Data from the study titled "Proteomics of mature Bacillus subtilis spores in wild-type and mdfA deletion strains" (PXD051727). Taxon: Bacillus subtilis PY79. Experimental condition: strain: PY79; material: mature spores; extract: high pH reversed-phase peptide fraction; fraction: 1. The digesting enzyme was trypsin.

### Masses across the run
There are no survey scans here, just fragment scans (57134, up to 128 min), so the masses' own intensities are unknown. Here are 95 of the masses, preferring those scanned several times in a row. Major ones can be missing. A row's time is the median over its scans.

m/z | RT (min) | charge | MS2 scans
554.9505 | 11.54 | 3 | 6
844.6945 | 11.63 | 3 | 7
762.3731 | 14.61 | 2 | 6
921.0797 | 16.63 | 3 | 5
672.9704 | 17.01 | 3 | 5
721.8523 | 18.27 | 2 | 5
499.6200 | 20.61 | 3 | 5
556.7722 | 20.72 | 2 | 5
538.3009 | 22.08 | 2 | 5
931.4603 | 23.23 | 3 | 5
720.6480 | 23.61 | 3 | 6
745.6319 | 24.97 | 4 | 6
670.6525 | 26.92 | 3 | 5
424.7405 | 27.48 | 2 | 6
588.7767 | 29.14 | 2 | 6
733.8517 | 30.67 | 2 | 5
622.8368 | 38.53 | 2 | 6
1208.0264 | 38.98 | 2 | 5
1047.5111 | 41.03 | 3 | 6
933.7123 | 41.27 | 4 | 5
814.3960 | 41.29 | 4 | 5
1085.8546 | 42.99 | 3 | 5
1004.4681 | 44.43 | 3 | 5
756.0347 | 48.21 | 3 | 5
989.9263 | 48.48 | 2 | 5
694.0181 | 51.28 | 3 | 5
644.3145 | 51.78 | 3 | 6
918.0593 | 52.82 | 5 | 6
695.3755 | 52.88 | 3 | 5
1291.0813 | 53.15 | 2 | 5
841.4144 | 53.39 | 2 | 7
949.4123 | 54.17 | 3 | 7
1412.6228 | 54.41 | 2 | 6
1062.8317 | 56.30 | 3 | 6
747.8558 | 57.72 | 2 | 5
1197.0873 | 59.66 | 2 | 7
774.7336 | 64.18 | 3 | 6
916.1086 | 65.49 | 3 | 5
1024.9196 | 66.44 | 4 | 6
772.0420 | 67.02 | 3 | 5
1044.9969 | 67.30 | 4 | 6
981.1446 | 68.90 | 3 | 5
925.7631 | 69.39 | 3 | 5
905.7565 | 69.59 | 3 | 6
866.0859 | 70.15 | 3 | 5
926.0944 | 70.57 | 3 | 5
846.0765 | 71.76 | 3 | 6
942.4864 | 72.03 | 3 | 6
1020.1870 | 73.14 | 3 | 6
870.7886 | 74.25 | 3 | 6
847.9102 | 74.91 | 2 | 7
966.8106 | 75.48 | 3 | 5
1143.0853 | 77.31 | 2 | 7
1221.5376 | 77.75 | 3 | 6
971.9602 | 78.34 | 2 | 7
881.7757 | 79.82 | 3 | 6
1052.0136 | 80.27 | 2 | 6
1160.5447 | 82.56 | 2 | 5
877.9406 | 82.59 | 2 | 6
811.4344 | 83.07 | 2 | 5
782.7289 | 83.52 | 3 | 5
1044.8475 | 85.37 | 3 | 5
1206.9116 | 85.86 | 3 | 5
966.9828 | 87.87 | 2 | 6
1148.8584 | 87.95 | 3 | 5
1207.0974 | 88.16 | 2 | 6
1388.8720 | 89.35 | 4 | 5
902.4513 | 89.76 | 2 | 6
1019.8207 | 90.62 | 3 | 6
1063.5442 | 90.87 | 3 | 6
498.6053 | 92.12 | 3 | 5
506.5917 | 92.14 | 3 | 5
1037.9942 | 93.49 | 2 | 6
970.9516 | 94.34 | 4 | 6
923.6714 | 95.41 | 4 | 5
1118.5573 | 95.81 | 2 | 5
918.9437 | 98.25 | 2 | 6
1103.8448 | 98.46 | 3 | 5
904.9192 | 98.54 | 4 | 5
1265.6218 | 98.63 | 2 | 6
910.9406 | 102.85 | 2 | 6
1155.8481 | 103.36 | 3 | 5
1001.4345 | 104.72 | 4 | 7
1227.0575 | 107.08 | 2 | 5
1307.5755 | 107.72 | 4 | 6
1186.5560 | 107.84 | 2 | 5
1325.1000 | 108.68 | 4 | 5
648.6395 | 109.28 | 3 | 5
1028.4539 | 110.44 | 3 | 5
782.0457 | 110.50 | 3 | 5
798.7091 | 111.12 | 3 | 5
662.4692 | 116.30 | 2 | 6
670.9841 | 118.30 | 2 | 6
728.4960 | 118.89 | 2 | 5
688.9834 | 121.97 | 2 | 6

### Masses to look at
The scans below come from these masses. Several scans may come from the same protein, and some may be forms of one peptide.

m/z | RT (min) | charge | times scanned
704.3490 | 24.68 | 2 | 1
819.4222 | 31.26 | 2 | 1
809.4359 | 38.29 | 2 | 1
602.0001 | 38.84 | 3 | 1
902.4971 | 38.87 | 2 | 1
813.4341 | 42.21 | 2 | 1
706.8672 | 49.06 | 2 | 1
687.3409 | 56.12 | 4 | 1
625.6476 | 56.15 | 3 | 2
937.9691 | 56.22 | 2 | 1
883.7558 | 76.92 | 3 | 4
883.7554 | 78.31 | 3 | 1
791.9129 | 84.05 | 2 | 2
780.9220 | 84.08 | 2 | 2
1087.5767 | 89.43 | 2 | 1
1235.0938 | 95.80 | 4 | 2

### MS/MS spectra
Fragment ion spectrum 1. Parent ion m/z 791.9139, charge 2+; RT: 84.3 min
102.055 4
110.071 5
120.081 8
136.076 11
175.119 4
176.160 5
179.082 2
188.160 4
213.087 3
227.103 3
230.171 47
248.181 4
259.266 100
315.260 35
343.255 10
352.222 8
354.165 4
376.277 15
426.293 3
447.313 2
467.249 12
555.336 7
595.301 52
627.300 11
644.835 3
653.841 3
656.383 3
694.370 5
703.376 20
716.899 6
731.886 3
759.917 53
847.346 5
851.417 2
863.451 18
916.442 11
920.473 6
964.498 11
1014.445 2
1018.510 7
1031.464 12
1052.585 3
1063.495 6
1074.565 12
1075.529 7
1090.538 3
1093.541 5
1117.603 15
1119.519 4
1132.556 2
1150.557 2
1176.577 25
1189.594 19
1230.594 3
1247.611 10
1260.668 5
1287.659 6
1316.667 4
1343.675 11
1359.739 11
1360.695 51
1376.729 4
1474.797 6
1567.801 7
First choice: (+229.16)-IM(+15.99)ETPIADDVVL with a sodium ion in place of a proton (+21.982 Da); the site is not settled [weak, 40%]
Source protein: L-asparaginase 1 (ansA, P26900), if the peptide is right
Ions assigned: 759.917 parent-CH4SO(2+); 230.171 intact tag; 315.260 a1; 1176.577 y11-CH4SO; 1189.594 b9-CH4SO; 863.451 y8; 467.249 y4; 964.498 y9; 343.255 b1; 555.336 b3-CH4SO; 1075.529 y10-H2O; 1093.541 y10; 102.055 immonium E; 426.293 b2-CH4SO; 1052.585 b8-CH4SO; 656.383 b4-CH4SO

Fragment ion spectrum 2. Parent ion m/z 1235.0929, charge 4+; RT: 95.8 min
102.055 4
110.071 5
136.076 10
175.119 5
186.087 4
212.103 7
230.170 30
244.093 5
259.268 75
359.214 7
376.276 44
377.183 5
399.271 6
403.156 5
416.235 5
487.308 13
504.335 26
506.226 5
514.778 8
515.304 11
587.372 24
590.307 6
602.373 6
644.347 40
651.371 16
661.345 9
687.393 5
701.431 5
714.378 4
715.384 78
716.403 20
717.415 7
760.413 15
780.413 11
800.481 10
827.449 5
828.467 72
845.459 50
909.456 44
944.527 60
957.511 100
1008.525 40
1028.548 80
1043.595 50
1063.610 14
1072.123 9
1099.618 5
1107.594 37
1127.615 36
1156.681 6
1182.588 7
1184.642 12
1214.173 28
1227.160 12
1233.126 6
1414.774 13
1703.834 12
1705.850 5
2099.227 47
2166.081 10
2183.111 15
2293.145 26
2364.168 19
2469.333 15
First choice: (+229.16)-EGVEAIEAVGQEFDPNLHQAVM(+15.99)QAEDENYGSNIVVEEM(+15.99)QK(+229.16) [very strong, 99%]
Source protein: Protein GrpE (grpE, P15874)
Ions assigned: 957.511 b7; 1028.548 b8; 715.384 b5; 828.467 b6; 944.527 y6-CH4SO; 845.459 y5-CH4SO; 1043.595 y7-CH4SO; 909.456 y5; 376.276 y1; 1008.525 y6; 644.347 b4; 1107.594 y7; 1127.615 b9; 230.170 intact tag; 504.335 y2; 2293.145 b19; 587.372 y3-CH4SO; 2364.168 b20; 651.371 y3; 487.308 a3; 1414.774 y11-CH4SO; 1703.834 b14; 1184.642 b10; 780.413 y4; 515.304 b3; 136.076 immonium Y; 661.345 int PNLHQA; 1182.588 b20(2+); 212.103 int PN; 359.214 b1; 1156.681 y8-CH4SO; 590.307 int PNLHQ; 244.093 int EN; 1099.618 a9; 110.071 immonium H; 687.393 a5; 416.235 b2; 186.087 int GQ; 102.055 immonium E

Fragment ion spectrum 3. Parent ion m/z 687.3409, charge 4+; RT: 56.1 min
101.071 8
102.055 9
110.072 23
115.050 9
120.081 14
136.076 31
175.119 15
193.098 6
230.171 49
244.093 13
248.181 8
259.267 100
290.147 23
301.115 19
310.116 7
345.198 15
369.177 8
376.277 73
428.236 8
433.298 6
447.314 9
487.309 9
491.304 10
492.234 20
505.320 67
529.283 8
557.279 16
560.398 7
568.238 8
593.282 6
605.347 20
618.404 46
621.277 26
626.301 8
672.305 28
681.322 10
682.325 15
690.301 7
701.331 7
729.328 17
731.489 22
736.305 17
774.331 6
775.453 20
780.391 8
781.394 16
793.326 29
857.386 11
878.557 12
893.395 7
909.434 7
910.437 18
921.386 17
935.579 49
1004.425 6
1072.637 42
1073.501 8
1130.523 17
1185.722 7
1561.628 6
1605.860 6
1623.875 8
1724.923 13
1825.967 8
First choice: (+229.16)-DM(+15.99)EN(+0.98)GQTTEGDHLHGFLIEK(+229.16) [weak, 50%]; alternatively (+229.16)-DM(+15.99)EN(+0.98)GQTTEGDHLHGFLLEK(+229.16) [weak, 50%]
I/L variants: identical fragment masses.
Source protein: Uncharacterized oxidoreductase YkpB (ykpB, O31717)
Ions assigned (top candidate): 376.277 y1; 505.320 y2; 230.171 intact tag; 935.579 y6; 618.404 y3; 1072.637 y7; 793.326 b5; 672.305 b4-CH4SO; 621.277 b3; 110.072 immonium H; 731.489 y4; 492.234 b2; 301.115 int N(+0.98)GQ; 921.386 b6; 736.305 b4; 729.328 b5-CH4SO; 557.279 b3-CH4SO; 345.198 b1; 120.081 immonium F; 1724.923 y13; 878.557 y5; 857.386 b6-CH4SO; 102.055 immonium E; 487.309 y2-H2O; 101.071 immonium Q; 1623.875 y12; 428.236 b2-CH4SO; 1825.967 y14; 893.395 a6; 310.116 int GDH; 1185.722 y8; 593.282 a3; 1004.425 b7-H2O; 1561.628 b12; 1605.860 y12-H2O

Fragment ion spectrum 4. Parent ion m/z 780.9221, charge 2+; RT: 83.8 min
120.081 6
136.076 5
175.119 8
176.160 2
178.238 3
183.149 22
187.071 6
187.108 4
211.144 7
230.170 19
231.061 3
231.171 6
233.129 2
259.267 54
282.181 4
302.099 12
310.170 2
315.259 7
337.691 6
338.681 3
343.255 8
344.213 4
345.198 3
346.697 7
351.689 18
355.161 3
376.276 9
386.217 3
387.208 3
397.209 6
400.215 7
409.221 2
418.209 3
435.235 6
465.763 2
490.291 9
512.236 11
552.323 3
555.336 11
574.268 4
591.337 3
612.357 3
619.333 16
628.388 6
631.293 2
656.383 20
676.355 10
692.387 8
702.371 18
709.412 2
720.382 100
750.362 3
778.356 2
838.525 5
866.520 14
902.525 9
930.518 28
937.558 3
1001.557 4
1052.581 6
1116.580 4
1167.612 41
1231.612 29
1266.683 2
First choice: (+229.16)-IM(+15.99)ETPIADDVVL [very strong, 99%]
Source protein: L-asparaginase 1 (ansA, P26900)
Ions assigned: 720.382 b4; 1167.612 b9-CH4SO; 1231.612 b9; 930.518 b6; 656.383 b4-CH4SO; 230.170 intact tag; 702.371 b4-H2O; 619.333 b3; 866.520 b6-CH4SO; 302.099 int ADD; 512.236 int PIADD; 555.336 b3-CH4SO; 902.525 a6; 490.291 b2; 692.387 a4; 343.255 b1; 315.259 a1; 397.209 int PIAD; 1052.581 b8-CH4SO; 231.171 y2; 1001.557 b7; 282.181 int PIA; 1116.580 b8; 937.558 b7-CH4SO; 591.337 a3; 1266.683 b10-CH4SO

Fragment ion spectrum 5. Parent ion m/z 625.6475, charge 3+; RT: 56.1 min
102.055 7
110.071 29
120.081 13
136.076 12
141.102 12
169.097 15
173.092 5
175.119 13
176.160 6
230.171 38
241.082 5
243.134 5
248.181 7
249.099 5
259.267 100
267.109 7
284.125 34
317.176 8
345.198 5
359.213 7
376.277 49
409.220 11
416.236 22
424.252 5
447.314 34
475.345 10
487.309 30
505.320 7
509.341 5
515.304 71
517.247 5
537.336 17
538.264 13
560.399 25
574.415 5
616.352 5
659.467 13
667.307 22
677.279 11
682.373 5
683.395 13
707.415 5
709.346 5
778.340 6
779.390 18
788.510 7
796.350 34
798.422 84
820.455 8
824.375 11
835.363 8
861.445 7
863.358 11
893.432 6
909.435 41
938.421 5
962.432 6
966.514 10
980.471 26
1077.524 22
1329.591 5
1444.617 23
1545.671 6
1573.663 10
First choice: (+229.16)-EGVPADPALEEESFR [very strong, 99%]
Source protein: Uncharacterized oxidoreductase YkpB (ykpB, O31717)
Ions assigned: 798.422 b6; 515.304 b3; 909.435 y7; 230.171 intact tag; 796.350 y6; 284.125 int PAD; 487.309 a3; 980.471 y8; 1077.524 y9; 416.236 b2; 667.307 y5; 169.097 int PA; 120.081 immonium F; 538.264 y4; 175.119 y1; 683.395 b5; 141.102 int PA-CO; 409.220 y3; 966.514 b8; 102.055 immonium E; 359.213 b1; 778.340 y6-H2O; 243.134 int LE

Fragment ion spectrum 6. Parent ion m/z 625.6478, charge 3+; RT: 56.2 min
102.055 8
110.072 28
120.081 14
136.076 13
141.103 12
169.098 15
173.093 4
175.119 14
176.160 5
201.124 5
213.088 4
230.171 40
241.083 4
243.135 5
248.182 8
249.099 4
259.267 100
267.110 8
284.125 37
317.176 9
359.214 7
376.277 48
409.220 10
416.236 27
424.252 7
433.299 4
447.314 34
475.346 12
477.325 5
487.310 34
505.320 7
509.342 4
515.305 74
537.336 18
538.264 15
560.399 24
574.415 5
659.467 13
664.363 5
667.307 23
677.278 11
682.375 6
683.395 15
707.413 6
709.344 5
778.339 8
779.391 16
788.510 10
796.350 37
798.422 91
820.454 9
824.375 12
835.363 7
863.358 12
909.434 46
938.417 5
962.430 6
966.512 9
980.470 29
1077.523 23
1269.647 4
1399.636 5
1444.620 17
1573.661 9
The same precursor as scan 5 and at about the same time. The peaks in common include that scan's y1, y3, y4, y5, y6, y7, y8 and y9.
First choice: (+229.16)-EGVPADPALEEESFR [very strong, 99%]
Source protein: Uncharacterized oxidoreductase YkpB (ykpB, O31717)
Ions assigned: 798.422 b6; 515.305 b3; 909.434 y7; 230.171 intact tag; 284.125 int PAD; 796.350 y6; 487.310 a3; 980.470 y8; 416.236 b2; 667.307 y5; 1077.523 y9; 683.395 b5; 169.098 int PA; 538.264 y4; 120.081 immonium F; 175.119 y1; 141.103 int PA-CO; 409.220 y3; 966.512 b8; 778.339 y6-H2O; 102.055 immonium E; 359.214 b1; 243.135 int LE; 213.088 int DP

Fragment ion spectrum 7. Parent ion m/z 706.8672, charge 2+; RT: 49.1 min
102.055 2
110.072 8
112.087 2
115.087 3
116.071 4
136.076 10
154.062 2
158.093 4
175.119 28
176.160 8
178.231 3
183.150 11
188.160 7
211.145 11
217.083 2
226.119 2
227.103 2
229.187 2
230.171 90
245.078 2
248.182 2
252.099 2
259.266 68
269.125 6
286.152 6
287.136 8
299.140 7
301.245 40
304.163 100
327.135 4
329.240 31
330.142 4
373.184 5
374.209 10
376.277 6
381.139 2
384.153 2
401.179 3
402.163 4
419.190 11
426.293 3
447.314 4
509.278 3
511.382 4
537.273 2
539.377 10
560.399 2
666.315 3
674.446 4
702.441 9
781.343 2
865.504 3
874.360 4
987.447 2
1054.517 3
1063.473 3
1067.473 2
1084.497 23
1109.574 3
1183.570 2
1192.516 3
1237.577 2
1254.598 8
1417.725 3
First choice: (+229.16)-VPIYYEN(+0.98)ER [very strong, 99%]
Source protein: D-alanyl-D-alanine carboxypeptidase DacB (dacB, P35150)
Ions assigned: 304.163 y2; 230.171 intact tag; 301.245 a1; 329.240 b1; 175.119 y1; 1084.497 y8; 211.145 int PI; 183.150 int PI-CO; 419.190 y3; 136.076 immonium Y; 374.209 int PIY; 539.377 b3; 702.441 b4; 287.136 y2-NH3; 299.140 int YY-CO; 286.152 y2-H2O; 874.360 y6; 402.163 y3-NH3; 158.093 y1-NH3; 511.382 a3; 674.446 a4; 327.135 int YY; 426.293 b2; 1109.574 b7; 401.179 y3-H2O; 865.504 b5; 666.315 int PIYYE; 537.273 int PIYY; 987.447 y7; 245.078 int EN(+0.98); 1067.473 y8-NH3; 112.087 immonium R-NH3; 102.055 immonium E; 781.343 int PIYYEN(+0.98); 217.083 int EN(+0.98)-CO

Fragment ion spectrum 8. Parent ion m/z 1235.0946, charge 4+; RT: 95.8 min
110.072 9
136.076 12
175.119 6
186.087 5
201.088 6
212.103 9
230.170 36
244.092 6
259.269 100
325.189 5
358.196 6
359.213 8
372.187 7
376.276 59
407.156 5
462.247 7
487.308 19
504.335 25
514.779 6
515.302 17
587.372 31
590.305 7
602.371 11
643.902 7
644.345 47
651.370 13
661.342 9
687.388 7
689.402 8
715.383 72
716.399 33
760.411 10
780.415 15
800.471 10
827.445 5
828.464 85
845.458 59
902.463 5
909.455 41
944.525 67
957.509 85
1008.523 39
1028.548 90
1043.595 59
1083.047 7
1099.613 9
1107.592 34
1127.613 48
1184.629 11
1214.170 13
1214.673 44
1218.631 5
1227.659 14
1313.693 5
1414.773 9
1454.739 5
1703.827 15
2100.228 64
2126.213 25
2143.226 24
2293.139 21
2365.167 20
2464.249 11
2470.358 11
The same precursor as scan 2 and at about the same time. The peaks in common include scan 2's b19, y1, y2, y3, y4, y5, y6 and y7.
First choice: (+229.16)-EGVEAIEAVGQEFDPNLHQAVM(+15.99)QAEDENYGSNIVVEEM(+15.99)QK(+229.16) [strong, 90%]
Source protein: Protein GrpE (grpE, P15874)
Ions assigned: 1028.548 b8; 957.509 b7; 828.464 b6; 715.383 b5; 944.525 y6-CH4SO; 845.458 y5-CH4SO; 376.276 y1; 1043.595 y7-CH4SO; 1127.613 b9; 644.345 b4; 909.455 y5; 1008.523 y6; 230.170 intact tag; 1107.592 y7; 587.372 y3-CH4SO; 504.335 y2; 2293.139 b19; 487.308 a3; 515.302 b3; 1703.827 b14; 780.415 y4; 651.370 y3; 136.076 immonium Y; 1184.629 b10; 800.471 a6; 110.072 immonium H; 1414.773 y11-CH4SO; 1099.613 a9; 661.342 int PNLHQA; 212.103 int PN; 359.213 b1; 590.305 int PNLHQ; 372.187 int GSNI; 1083.047 b18(2+); 462.247 int PNLH; 687.388 a5; 244.092 int EN; 201.088 int EA; 325.189 int PNL; 186.087 int GQ; 407.156 int ENY

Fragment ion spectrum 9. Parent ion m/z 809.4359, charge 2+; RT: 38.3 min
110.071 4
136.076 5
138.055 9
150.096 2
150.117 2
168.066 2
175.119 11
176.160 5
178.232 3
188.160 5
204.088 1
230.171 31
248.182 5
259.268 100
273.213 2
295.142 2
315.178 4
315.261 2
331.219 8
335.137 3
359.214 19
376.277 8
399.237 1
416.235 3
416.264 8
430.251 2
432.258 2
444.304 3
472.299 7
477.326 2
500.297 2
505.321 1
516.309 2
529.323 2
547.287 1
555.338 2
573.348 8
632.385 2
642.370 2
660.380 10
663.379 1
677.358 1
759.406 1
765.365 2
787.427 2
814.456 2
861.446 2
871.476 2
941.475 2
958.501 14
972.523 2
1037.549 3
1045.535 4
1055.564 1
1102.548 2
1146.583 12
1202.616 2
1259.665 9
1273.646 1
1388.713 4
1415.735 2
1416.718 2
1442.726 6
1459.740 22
First choice: (+229.16)-EITSPGGTTEAGLR [very strong, 99%]
Source protein: Pyrroline-5-carboxylate reductase 2 (proI, P54552)
Ions assigned: 230.171 intact tag; 359.214 b1; 958.501 y10; 1146.583 y12; 175.119 y1; 660.380 b4; 1259.665 y13; 416.264 y4; 331.219 a1; 573.348 b3; 472.299 b2; 1045.535 y11; 444.304 a2; 1202.616 b10; 642.370 b4-H2O; 632.385 a4; 871.476 b7; 972.523 b8; 861.446 y9; 941.475 y10-NH3; 555.338 b3-H2O; 814.456 b6; 399.237 y4-NH3; 1055.564 b9-H2O; 1273.646 b11

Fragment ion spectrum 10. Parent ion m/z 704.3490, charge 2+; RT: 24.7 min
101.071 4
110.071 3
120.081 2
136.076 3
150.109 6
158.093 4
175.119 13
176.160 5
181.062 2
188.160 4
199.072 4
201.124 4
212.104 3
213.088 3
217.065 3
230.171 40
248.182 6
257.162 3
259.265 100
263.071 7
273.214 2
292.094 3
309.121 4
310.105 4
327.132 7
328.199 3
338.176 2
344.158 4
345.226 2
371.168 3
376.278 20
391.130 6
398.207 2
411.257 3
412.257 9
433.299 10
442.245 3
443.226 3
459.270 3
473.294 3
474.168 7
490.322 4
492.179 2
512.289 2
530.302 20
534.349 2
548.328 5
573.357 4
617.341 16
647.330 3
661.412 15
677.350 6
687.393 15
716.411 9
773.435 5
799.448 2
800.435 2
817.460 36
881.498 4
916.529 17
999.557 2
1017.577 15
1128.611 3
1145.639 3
First choice: M(+15.99)DQTVTVSANAVR [very strong, 99%]
Source protein: D-alanyl-D-alanine carboxypeptidase DacB (dacB, P35150)
Ions assigned: 817.460 y8; 530.302 y5; 916.529 y9; 617.341 y6; 1017.577 y10; 175.119 y1; 716.411 y7; 327.132 b3-CH4SO; 474.168 b4-H2O; 263.071 b2; 391.130 b3; 344.158 int SANA; 158.093 y1-NH3; 101.071 immonium Q; 199.072 b2-CH4SO; 1128.611 y11-NH3; 1145.639 y11; 442.245 y4-NH3; 459.270 y4; 257.162 y2-NH3; 328.199 y3-NH3; 492.179 b4; 799.448 y8-H2O; 999.557 y10-H2O; 345.226 y3; 800.435 y8-NH3

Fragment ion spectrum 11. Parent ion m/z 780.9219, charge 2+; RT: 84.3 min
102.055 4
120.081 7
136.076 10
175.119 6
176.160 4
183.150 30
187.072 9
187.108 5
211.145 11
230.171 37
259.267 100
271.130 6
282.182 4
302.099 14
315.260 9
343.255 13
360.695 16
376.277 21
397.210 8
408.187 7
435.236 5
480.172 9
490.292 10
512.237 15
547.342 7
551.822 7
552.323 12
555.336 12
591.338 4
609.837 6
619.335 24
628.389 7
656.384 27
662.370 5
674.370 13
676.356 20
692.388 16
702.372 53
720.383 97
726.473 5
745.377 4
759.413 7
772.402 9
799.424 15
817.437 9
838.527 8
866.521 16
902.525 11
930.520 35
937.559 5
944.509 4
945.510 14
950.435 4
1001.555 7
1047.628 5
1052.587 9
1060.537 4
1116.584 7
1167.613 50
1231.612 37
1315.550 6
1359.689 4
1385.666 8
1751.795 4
The same precursor as scan 4. Shared peaks include scan 4's b1, b2, b3, b4, b6, b7, b8 and b9.
First choice: (+229.16)-IM(+15.99)ETPIADDVVL [very strong, 99%]
Source protein: L-asparaginase 1 (ansA, P26900)
Ions assigned: 720.383 b4; 702.372 b4-H2O; 1167.613 b9-CH4SO; 1231.612 b9; 230.171 intact tag; 930.520 b6; 656.384 b4-CH4SO; 619.335 b3; 692.388 a4; 866.521 b6-CH4SO; 512.237 int PIADD; 799.424 b5-H2O; 302.099 int ADD; 343.255 b1; 555.336 b3-CH4SO; 902.525 a6; 490.292 b2; 817.437 b5; 315.260 a1; 1052.587 b8-CH4SO; 397.210 int PIAD; 1001.555 b7; 1116.584 b8; 937.559 b7-CH4SO; 591.338 a3; 282.182 int PIA; 102.055 immonium E

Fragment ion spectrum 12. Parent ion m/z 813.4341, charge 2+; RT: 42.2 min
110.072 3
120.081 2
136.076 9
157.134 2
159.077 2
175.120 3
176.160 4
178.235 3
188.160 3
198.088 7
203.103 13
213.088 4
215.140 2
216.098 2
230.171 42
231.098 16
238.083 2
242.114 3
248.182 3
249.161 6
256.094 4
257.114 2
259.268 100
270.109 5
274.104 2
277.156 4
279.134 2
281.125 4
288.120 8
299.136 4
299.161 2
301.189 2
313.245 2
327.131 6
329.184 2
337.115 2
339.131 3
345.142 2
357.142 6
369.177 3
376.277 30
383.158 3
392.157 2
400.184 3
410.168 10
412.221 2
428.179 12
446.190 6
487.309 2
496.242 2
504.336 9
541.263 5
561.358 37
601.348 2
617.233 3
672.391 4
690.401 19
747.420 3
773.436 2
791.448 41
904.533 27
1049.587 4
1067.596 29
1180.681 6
First choice: TEGSAIYLTEGQK(+229.16) [very strong, 99%]
Source protein: D-alanyl-D-alanine carboxypeptidase DacB (dacB, P35150)
Ions assigned: 230.171 intact tag; 791.448 y5; 561.358 y3; 376.277 y1; 1067.596 y7; 904.533 y6; 690.401 y4; 231.098 b2; 203.103 a2; 428.179 b5-H2O; 136.076 immonium Y; 504.336 y2; 288.120 b3; 198.088 int GSA-H2O; 249.161 int IY-CO; 357.142 b4-H2O; 1180.681 y8; 446.190 b5; 270.109 b3-H2O; 541.263 b6-H2O; 277.156 int IY; 672.391 y4-H2O; 256.094 int EGS-H2O; 1049.587 y7-H2O; 213.088 b2-H2O; 159.077 int SA; 345.142 int EGSA; 329.184 int GSAI; 773.436 y5-H2O; 215.140 int LT; 487.309 y2-NH3; 216.098 int GSA; 274.104 int EGS

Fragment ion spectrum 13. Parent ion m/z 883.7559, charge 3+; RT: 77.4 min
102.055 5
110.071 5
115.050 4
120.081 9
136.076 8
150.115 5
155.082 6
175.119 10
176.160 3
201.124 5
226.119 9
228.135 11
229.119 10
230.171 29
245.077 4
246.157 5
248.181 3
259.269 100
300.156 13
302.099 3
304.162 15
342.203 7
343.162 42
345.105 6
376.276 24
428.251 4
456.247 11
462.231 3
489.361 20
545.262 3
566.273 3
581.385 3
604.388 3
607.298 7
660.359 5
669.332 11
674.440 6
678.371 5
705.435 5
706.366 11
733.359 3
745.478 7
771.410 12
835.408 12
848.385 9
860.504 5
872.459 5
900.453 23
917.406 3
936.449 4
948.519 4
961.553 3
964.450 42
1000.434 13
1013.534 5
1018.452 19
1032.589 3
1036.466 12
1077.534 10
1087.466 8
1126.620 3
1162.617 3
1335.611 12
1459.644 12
First choice: (+229.16)-EM(+15.99)TVEELLPGAFSSEDLHDER [very strong, 98%]
Source protein: Cytidine deaminase (cdd, P19079)
Ions assigned: 964.450 b6; 230.171 intact tag; 900.453 b6-CH4SO; 304.162 y2; 1000.434 y8; 835.408 b5; 1459.644 y13; 771.410 b5-CH4SO; 669.332 y5; 706.366 b4; 175.119 y1; 1077.534 b7; 226.119 int PGA; 120.081 immonium F; 1087.466 y9; 607.298 b3; 1013.534 b7-CH4SO; 110.071 immonium H; 678.371 a4; 102.055 immonium E; 936.449 a6; 1126.620 b8-CH4SO

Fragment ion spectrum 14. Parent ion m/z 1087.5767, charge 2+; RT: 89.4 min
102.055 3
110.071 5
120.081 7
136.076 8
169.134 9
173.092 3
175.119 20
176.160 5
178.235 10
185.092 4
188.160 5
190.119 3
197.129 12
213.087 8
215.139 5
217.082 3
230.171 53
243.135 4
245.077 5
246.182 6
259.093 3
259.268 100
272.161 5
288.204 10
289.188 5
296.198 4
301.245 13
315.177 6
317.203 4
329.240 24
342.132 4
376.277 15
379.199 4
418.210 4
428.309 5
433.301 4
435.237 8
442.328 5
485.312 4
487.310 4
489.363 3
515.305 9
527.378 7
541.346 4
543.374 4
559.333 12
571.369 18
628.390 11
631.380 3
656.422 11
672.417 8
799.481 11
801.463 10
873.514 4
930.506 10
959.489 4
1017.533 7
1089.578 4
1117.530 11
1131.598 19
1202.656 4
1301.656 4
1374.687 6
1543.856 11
First choice: no peptide assigned

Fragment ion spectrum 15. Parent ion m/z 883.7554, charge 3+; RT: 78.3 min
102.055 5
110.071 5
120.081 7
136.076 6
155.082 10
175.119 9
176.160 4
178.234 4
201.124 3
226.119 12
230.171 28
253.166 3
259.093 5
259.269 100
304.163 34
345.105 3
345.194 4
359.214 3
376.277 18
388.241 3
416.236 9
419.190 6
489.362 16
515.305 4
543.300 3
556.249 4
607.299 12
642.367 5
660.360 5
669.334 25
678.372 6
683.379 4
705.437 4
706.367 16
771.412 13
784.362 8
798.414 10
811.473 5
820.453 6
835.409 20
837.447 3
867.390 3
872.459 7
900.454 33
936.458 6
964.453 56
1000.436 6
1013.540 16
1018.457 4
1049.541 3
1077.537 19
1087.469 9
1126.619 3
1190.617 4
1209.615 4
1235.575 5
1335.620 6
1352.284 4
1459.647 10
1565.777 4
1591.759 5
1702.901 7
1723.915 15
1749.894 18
Same precursor as scan 13. Shared peaks include that scan's b6, b7, y1, y2, y5, y8, y9 and y13.
First choice: (+229.16)-EM(+15.99)TVEELLPGAFSSEDLHDER [very strong, 99%]
Source protein: Cytidine deaminase (cdd, P19079)
Ions assigned: 964.453 b6; 304.163 y2; 900.454 b6-CH4SO; 230.171 intact tag; 669.334 y5; 835.409 b5; 1077.537 b7; 1013.540 b7-CH4SO; 706.367 b4; 771.412 b5-CH4SO; 226.119 int PGA; 607.299 b3; 1459.647 y13; 175.119 y1; 1087.469 y9; 784.362 y6; 120.081 immonium F; 419.190 y3; 678.372 a4; 1000.436 y8; 936.458 a6; 642.367 b4-CH4SO; 110.071 immonium H; 102.055 immonium E; 556.249 y4; 1190.617 b8; 543.300 b3-CH4SO; 1049.541 a7; 359.214 b1; 1126.619 b8-CH4SO

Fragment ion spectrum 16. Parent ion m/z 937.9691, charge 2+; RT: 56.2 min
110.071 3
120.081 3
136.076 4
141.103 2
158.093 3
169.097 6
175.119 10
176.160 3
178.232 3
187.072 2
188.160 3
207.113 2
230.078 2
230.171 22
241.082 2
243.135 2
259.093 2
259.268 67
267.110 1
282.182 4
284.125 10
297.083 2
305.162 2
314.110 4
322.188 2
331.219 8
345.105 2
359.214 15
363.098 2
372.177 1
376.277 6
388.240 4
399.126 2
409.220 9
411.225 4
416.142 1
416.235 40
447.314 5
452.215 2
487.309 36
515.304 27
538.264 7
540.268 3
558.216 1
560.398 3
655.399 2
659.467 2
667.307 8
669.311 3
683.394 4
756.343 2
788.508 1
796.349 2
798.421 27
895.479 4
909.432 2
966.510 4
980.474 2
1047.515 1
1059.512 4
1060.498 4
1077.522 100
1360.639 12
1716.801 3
Same neutral mass as scan 6, in a different charge state and at about the same time. The peaks in common include that scan's y1, y3, y4, y5, y6, y7, y8 and y9.
First choice: (+229.16)-EGVPADPALEEESFR [very strong, 99%]
Source protein: Uncharacterized oxidoreductase YkpB (ykpB, O31717)
Ions assigned: 1077.522 y9; 416.235 b2; 487.309 a3; 515.304 b3; 798.421 b6; 230.171 intact tag; 359.214 b1; 1360.639 y12; 175.119 y1; 284.125 int PAD; 409.220 y3; 331.219 a1; 667.307 y5; 538.264 y4; 169.097 int PA; 1060.498 y9-NH3; 411.225 int PALE; 1059.512 y9-H2O; 388.240 a2; 966.510 b8; 282.182 int PAL; 683.394 b5; 895.479 b7; 540.268 int PALEE; 120.081 immonium F; 158.093 y1-NH3; 669.311 int PALEEE; 322.188 y2; 305.162 y2-NH3; 259.093 int EE; 452.215 int PADPA; 141.103 int PA-CO; 187.072 int AD; 241.082 int EE-H2O; 796.349 y6; 243.135 int LE; 655.399 a5; 909.432 y7; 980.474 y8; 372.177 int LEE

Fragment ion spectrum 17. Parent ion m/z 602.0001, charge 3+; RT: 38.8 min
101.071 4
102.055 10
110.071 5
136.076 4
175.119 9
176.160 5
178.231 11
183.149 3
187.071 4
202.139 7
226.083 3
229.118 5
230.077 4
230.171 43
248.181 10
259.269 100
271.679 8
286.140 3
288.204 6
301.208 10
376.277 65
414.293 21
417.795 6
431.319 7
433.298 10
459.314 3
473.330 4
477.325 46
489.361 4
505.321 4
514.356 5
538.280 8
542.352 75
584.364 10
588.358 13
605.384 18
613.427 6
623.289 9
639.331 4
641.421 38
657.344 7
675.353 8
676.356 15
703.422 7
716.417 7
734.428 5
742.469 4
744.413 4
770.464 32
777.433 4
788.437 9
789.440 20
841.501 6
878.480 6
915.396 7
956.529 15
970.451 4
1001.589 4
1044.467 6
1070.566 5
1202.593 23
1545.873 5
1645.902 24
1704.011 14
First choice: (+229.16)-ALQVEADNEQTK(+229.16) [very strong, 99%]
Source protein: Protein GrpE (grpE, P15874)
Ions assigned: 542.352 b3; 376.277 y1; 477.325 y2; 230.171 intact tag; 641.421 b4; 770.464 b5; 414.293 b2; 605.384 y3; 956.529 b7; 588.358 y3-NH3; 102.055 immonium E; 301.208 b1; 716.417 y4-H2O; 841.501 b6; 613.427 a4; 514.356 a3; 1070.566 b8; 229.118 int VE; 734.428 y4; 187.071 int AD; 101.071 immonium Q; 230.077 int DN; 742.469 a5; 459.314 y2-H2O

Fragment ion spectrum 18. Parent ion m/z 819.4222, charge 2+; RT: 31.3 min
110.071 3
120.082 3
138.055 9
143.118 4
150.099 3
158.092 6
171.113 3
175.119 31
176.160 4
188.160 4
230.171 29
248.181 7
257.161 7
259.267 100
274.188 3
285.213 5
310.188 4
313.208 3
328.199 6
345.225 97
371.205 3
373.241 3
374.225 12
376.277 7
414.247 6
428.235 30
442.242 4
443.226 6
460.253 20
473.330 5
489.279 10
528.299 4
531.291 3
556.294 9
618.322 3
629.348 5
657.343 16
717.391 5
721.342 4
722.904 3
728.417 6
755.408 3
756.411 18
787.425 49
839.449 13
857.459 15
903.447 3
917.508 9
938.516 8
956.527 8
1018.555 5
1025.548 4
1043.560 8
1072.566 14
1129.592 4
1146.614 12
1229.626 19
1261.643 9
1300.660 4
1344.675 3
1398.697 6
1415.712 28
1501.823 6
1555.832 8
First choice: (+229.16)-M(+15.99)DQTVTVSAN(+0.98)AVR [very strong, 99%]
Source protein: D-alanyl-D-alanine carboxypeptidase DacB (dacB, P35150)
Ions assigned: 345.225 y3; 787.425 parent-CH4SO(2+); 175.119 y1; 428.235 b2-CH4SO; 230.171 intact tag; 460.253 y4; 1229.626 b10-CH4SO; 756.411 b5-CH4SO; 657.343 b4-CH4SO; 857.459 b6-CH4SO; 1146.614 y11; 1261.643 y12; 917.508 y9; 556.294 b3-CH4SO; 1043.560 b8-CH4SO; 956.527 b7-CH4SO; 257.161 y2-NH3; 158.092 y1-NH3; 328.199 y3-NH3; 443.226 y4-NH3; 717.391 y7; 1018.555 y10; 1129.592 y11-NH3; 442.242 y4-H2O; 721.342 b4; 1300.660 b11-CH4SO; 274.188 y2; 531.291 y5; 618.322 y6; 903.447 b6-H2O

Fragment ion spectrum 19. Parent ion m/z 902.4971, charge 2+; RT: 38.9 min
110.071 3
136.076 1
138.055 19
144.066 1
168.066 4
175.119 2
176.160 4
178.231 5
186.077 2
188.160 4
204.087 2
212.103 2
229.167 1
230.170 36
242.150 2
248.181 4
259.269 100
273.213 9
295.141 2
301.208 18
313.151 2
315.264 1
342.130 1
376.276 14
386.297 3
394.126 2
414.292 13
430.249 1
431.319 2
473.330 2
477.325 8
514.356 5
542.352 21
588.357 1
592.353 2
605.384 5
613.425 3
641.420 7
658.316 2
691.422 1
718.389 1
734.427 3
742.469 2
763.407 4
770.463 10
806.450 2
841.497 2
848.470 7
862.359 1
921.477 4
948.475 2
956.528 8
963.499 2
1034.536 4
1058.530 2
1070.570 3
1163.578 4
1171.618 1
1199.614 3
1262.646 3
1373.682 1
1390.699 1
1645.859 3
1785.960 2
Same neutral mass as scan 17, in a different charge state and at about the same time. Recurring here: scan 17's b5, b6, b7, b8, y1, y2, y3 and y4.
First choice: (+229.16)-ALQVEADNEQTK(+229.16) [very strong, 99%]
Source protein: Protein GrpE (grpE, P15874)
Ions assigned: 230.170 intact tag; 542.352 b3; 301.208 b1; 376.276 y1; 414.292 b2; 770.463 b5; 273.213 a1; 956.528 b7; 477.325 y2; 848.470 y5; 641.420 b4; 514.356 a3; 605.384 y3; 1034.536 y7; 1163.578 y8; 386.297 a2; 1199.614 b9; 613.425 a4; 1070.570 b8; 734.427 y4; 1262.646 y9; 841.497 b6; 742.469 a5; 963.499 y6; 588.357 y3-NH3; 1171.618 a9; 1373.682 y10-NH3; 1390.699 y10

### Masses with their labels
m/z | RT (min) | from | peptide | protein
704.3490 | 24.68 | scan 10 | M(+15.99)DQTVTVSANAVR | dacB
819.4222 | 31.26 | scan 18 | (+229.16)-M(+15.99)DQTVTVSAN(+0.98)AVR | dacB
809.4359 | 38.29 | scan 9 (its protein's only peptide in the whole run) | (+229.16)-EITSPGGTTEAGLR | proI (rests on one peptide)
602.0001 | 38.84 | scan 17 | (+229.16)-ALQVEADNEQTK(+229.16) | grpE
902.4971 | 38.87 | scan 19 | (+229.16)-ALQVEADNEQTK(+229.16) | grpE
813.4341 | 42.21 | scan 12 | TEGSAIYLTEGQK(+229.16) | dacB
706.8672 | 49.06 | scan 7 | (+229.16)-VPIYYEN(+0.98)ER | dacB
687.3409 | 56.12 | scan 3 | (+229.16)-DM(+15.99)EN(+0.98)GQTTEGDHLHGFLIEK(+229.16) (I or L uncertain) | ykpB
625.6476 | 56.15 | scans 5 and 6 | (+229.16)-EGVPADPALEEESFR | ykpB
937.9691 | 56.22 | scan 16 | (+229.16)-EGVPADPALEEESFR | ykpB
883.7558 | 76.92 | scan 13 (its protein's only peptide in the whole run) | (+229.16)-EM(+15.99)TVEELLPGAFSSEDLHDER | cdd (rests on one peptide)
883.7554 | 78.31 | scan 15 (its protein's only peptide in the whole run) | (+229.16)-EM(+15.99)TVEELLPGAFSSEDLHDER | cdd (rests on one peptide)
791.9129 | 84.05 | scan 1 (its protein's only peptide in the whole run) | (+229.16)-IM(+15.99)ETPIADDVVL, carrying a sodium ion in place of a proton (+21.982 Da) at an undetermined site (only a guess) | ansA, if the peptide is right (rests on one peptide)
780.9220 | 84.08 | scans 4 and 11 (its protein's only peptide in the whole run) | (+229.16)-IM(+15.99)ETPIADDVVL | ansA (rests on one peptide)
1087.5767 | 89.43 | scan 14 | no label | -
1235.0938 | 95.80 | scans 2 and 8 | (+229.16)-EGVEAIEAVGQEFDPNLHQAVM(+15.99)QAEDENYGSNIVVEEM(+15.99)QK(+229.16) | grpE

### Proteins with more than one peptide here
- Scans 2, 8, 17 and 19: 2 peptides of Protein GrpE (grpE, P15874). These scans cover residues 99-110 and 130-169 of its 187 residues.
- Scans 3, 5, 6 and 16: 2 peptides of Uncharacterized oxidoreductase YkpB (ykpB, O31717). These scans cover residues 229-243 and 259-278 of its 303 residues.
- Scans 7, 10, 12 and 18: 3 peptides of D-alanyl-D-alanine carboxypeptidase DacB (dacB, P35150). These scans cover residues 76-101 and 347-355 of its 382 residues.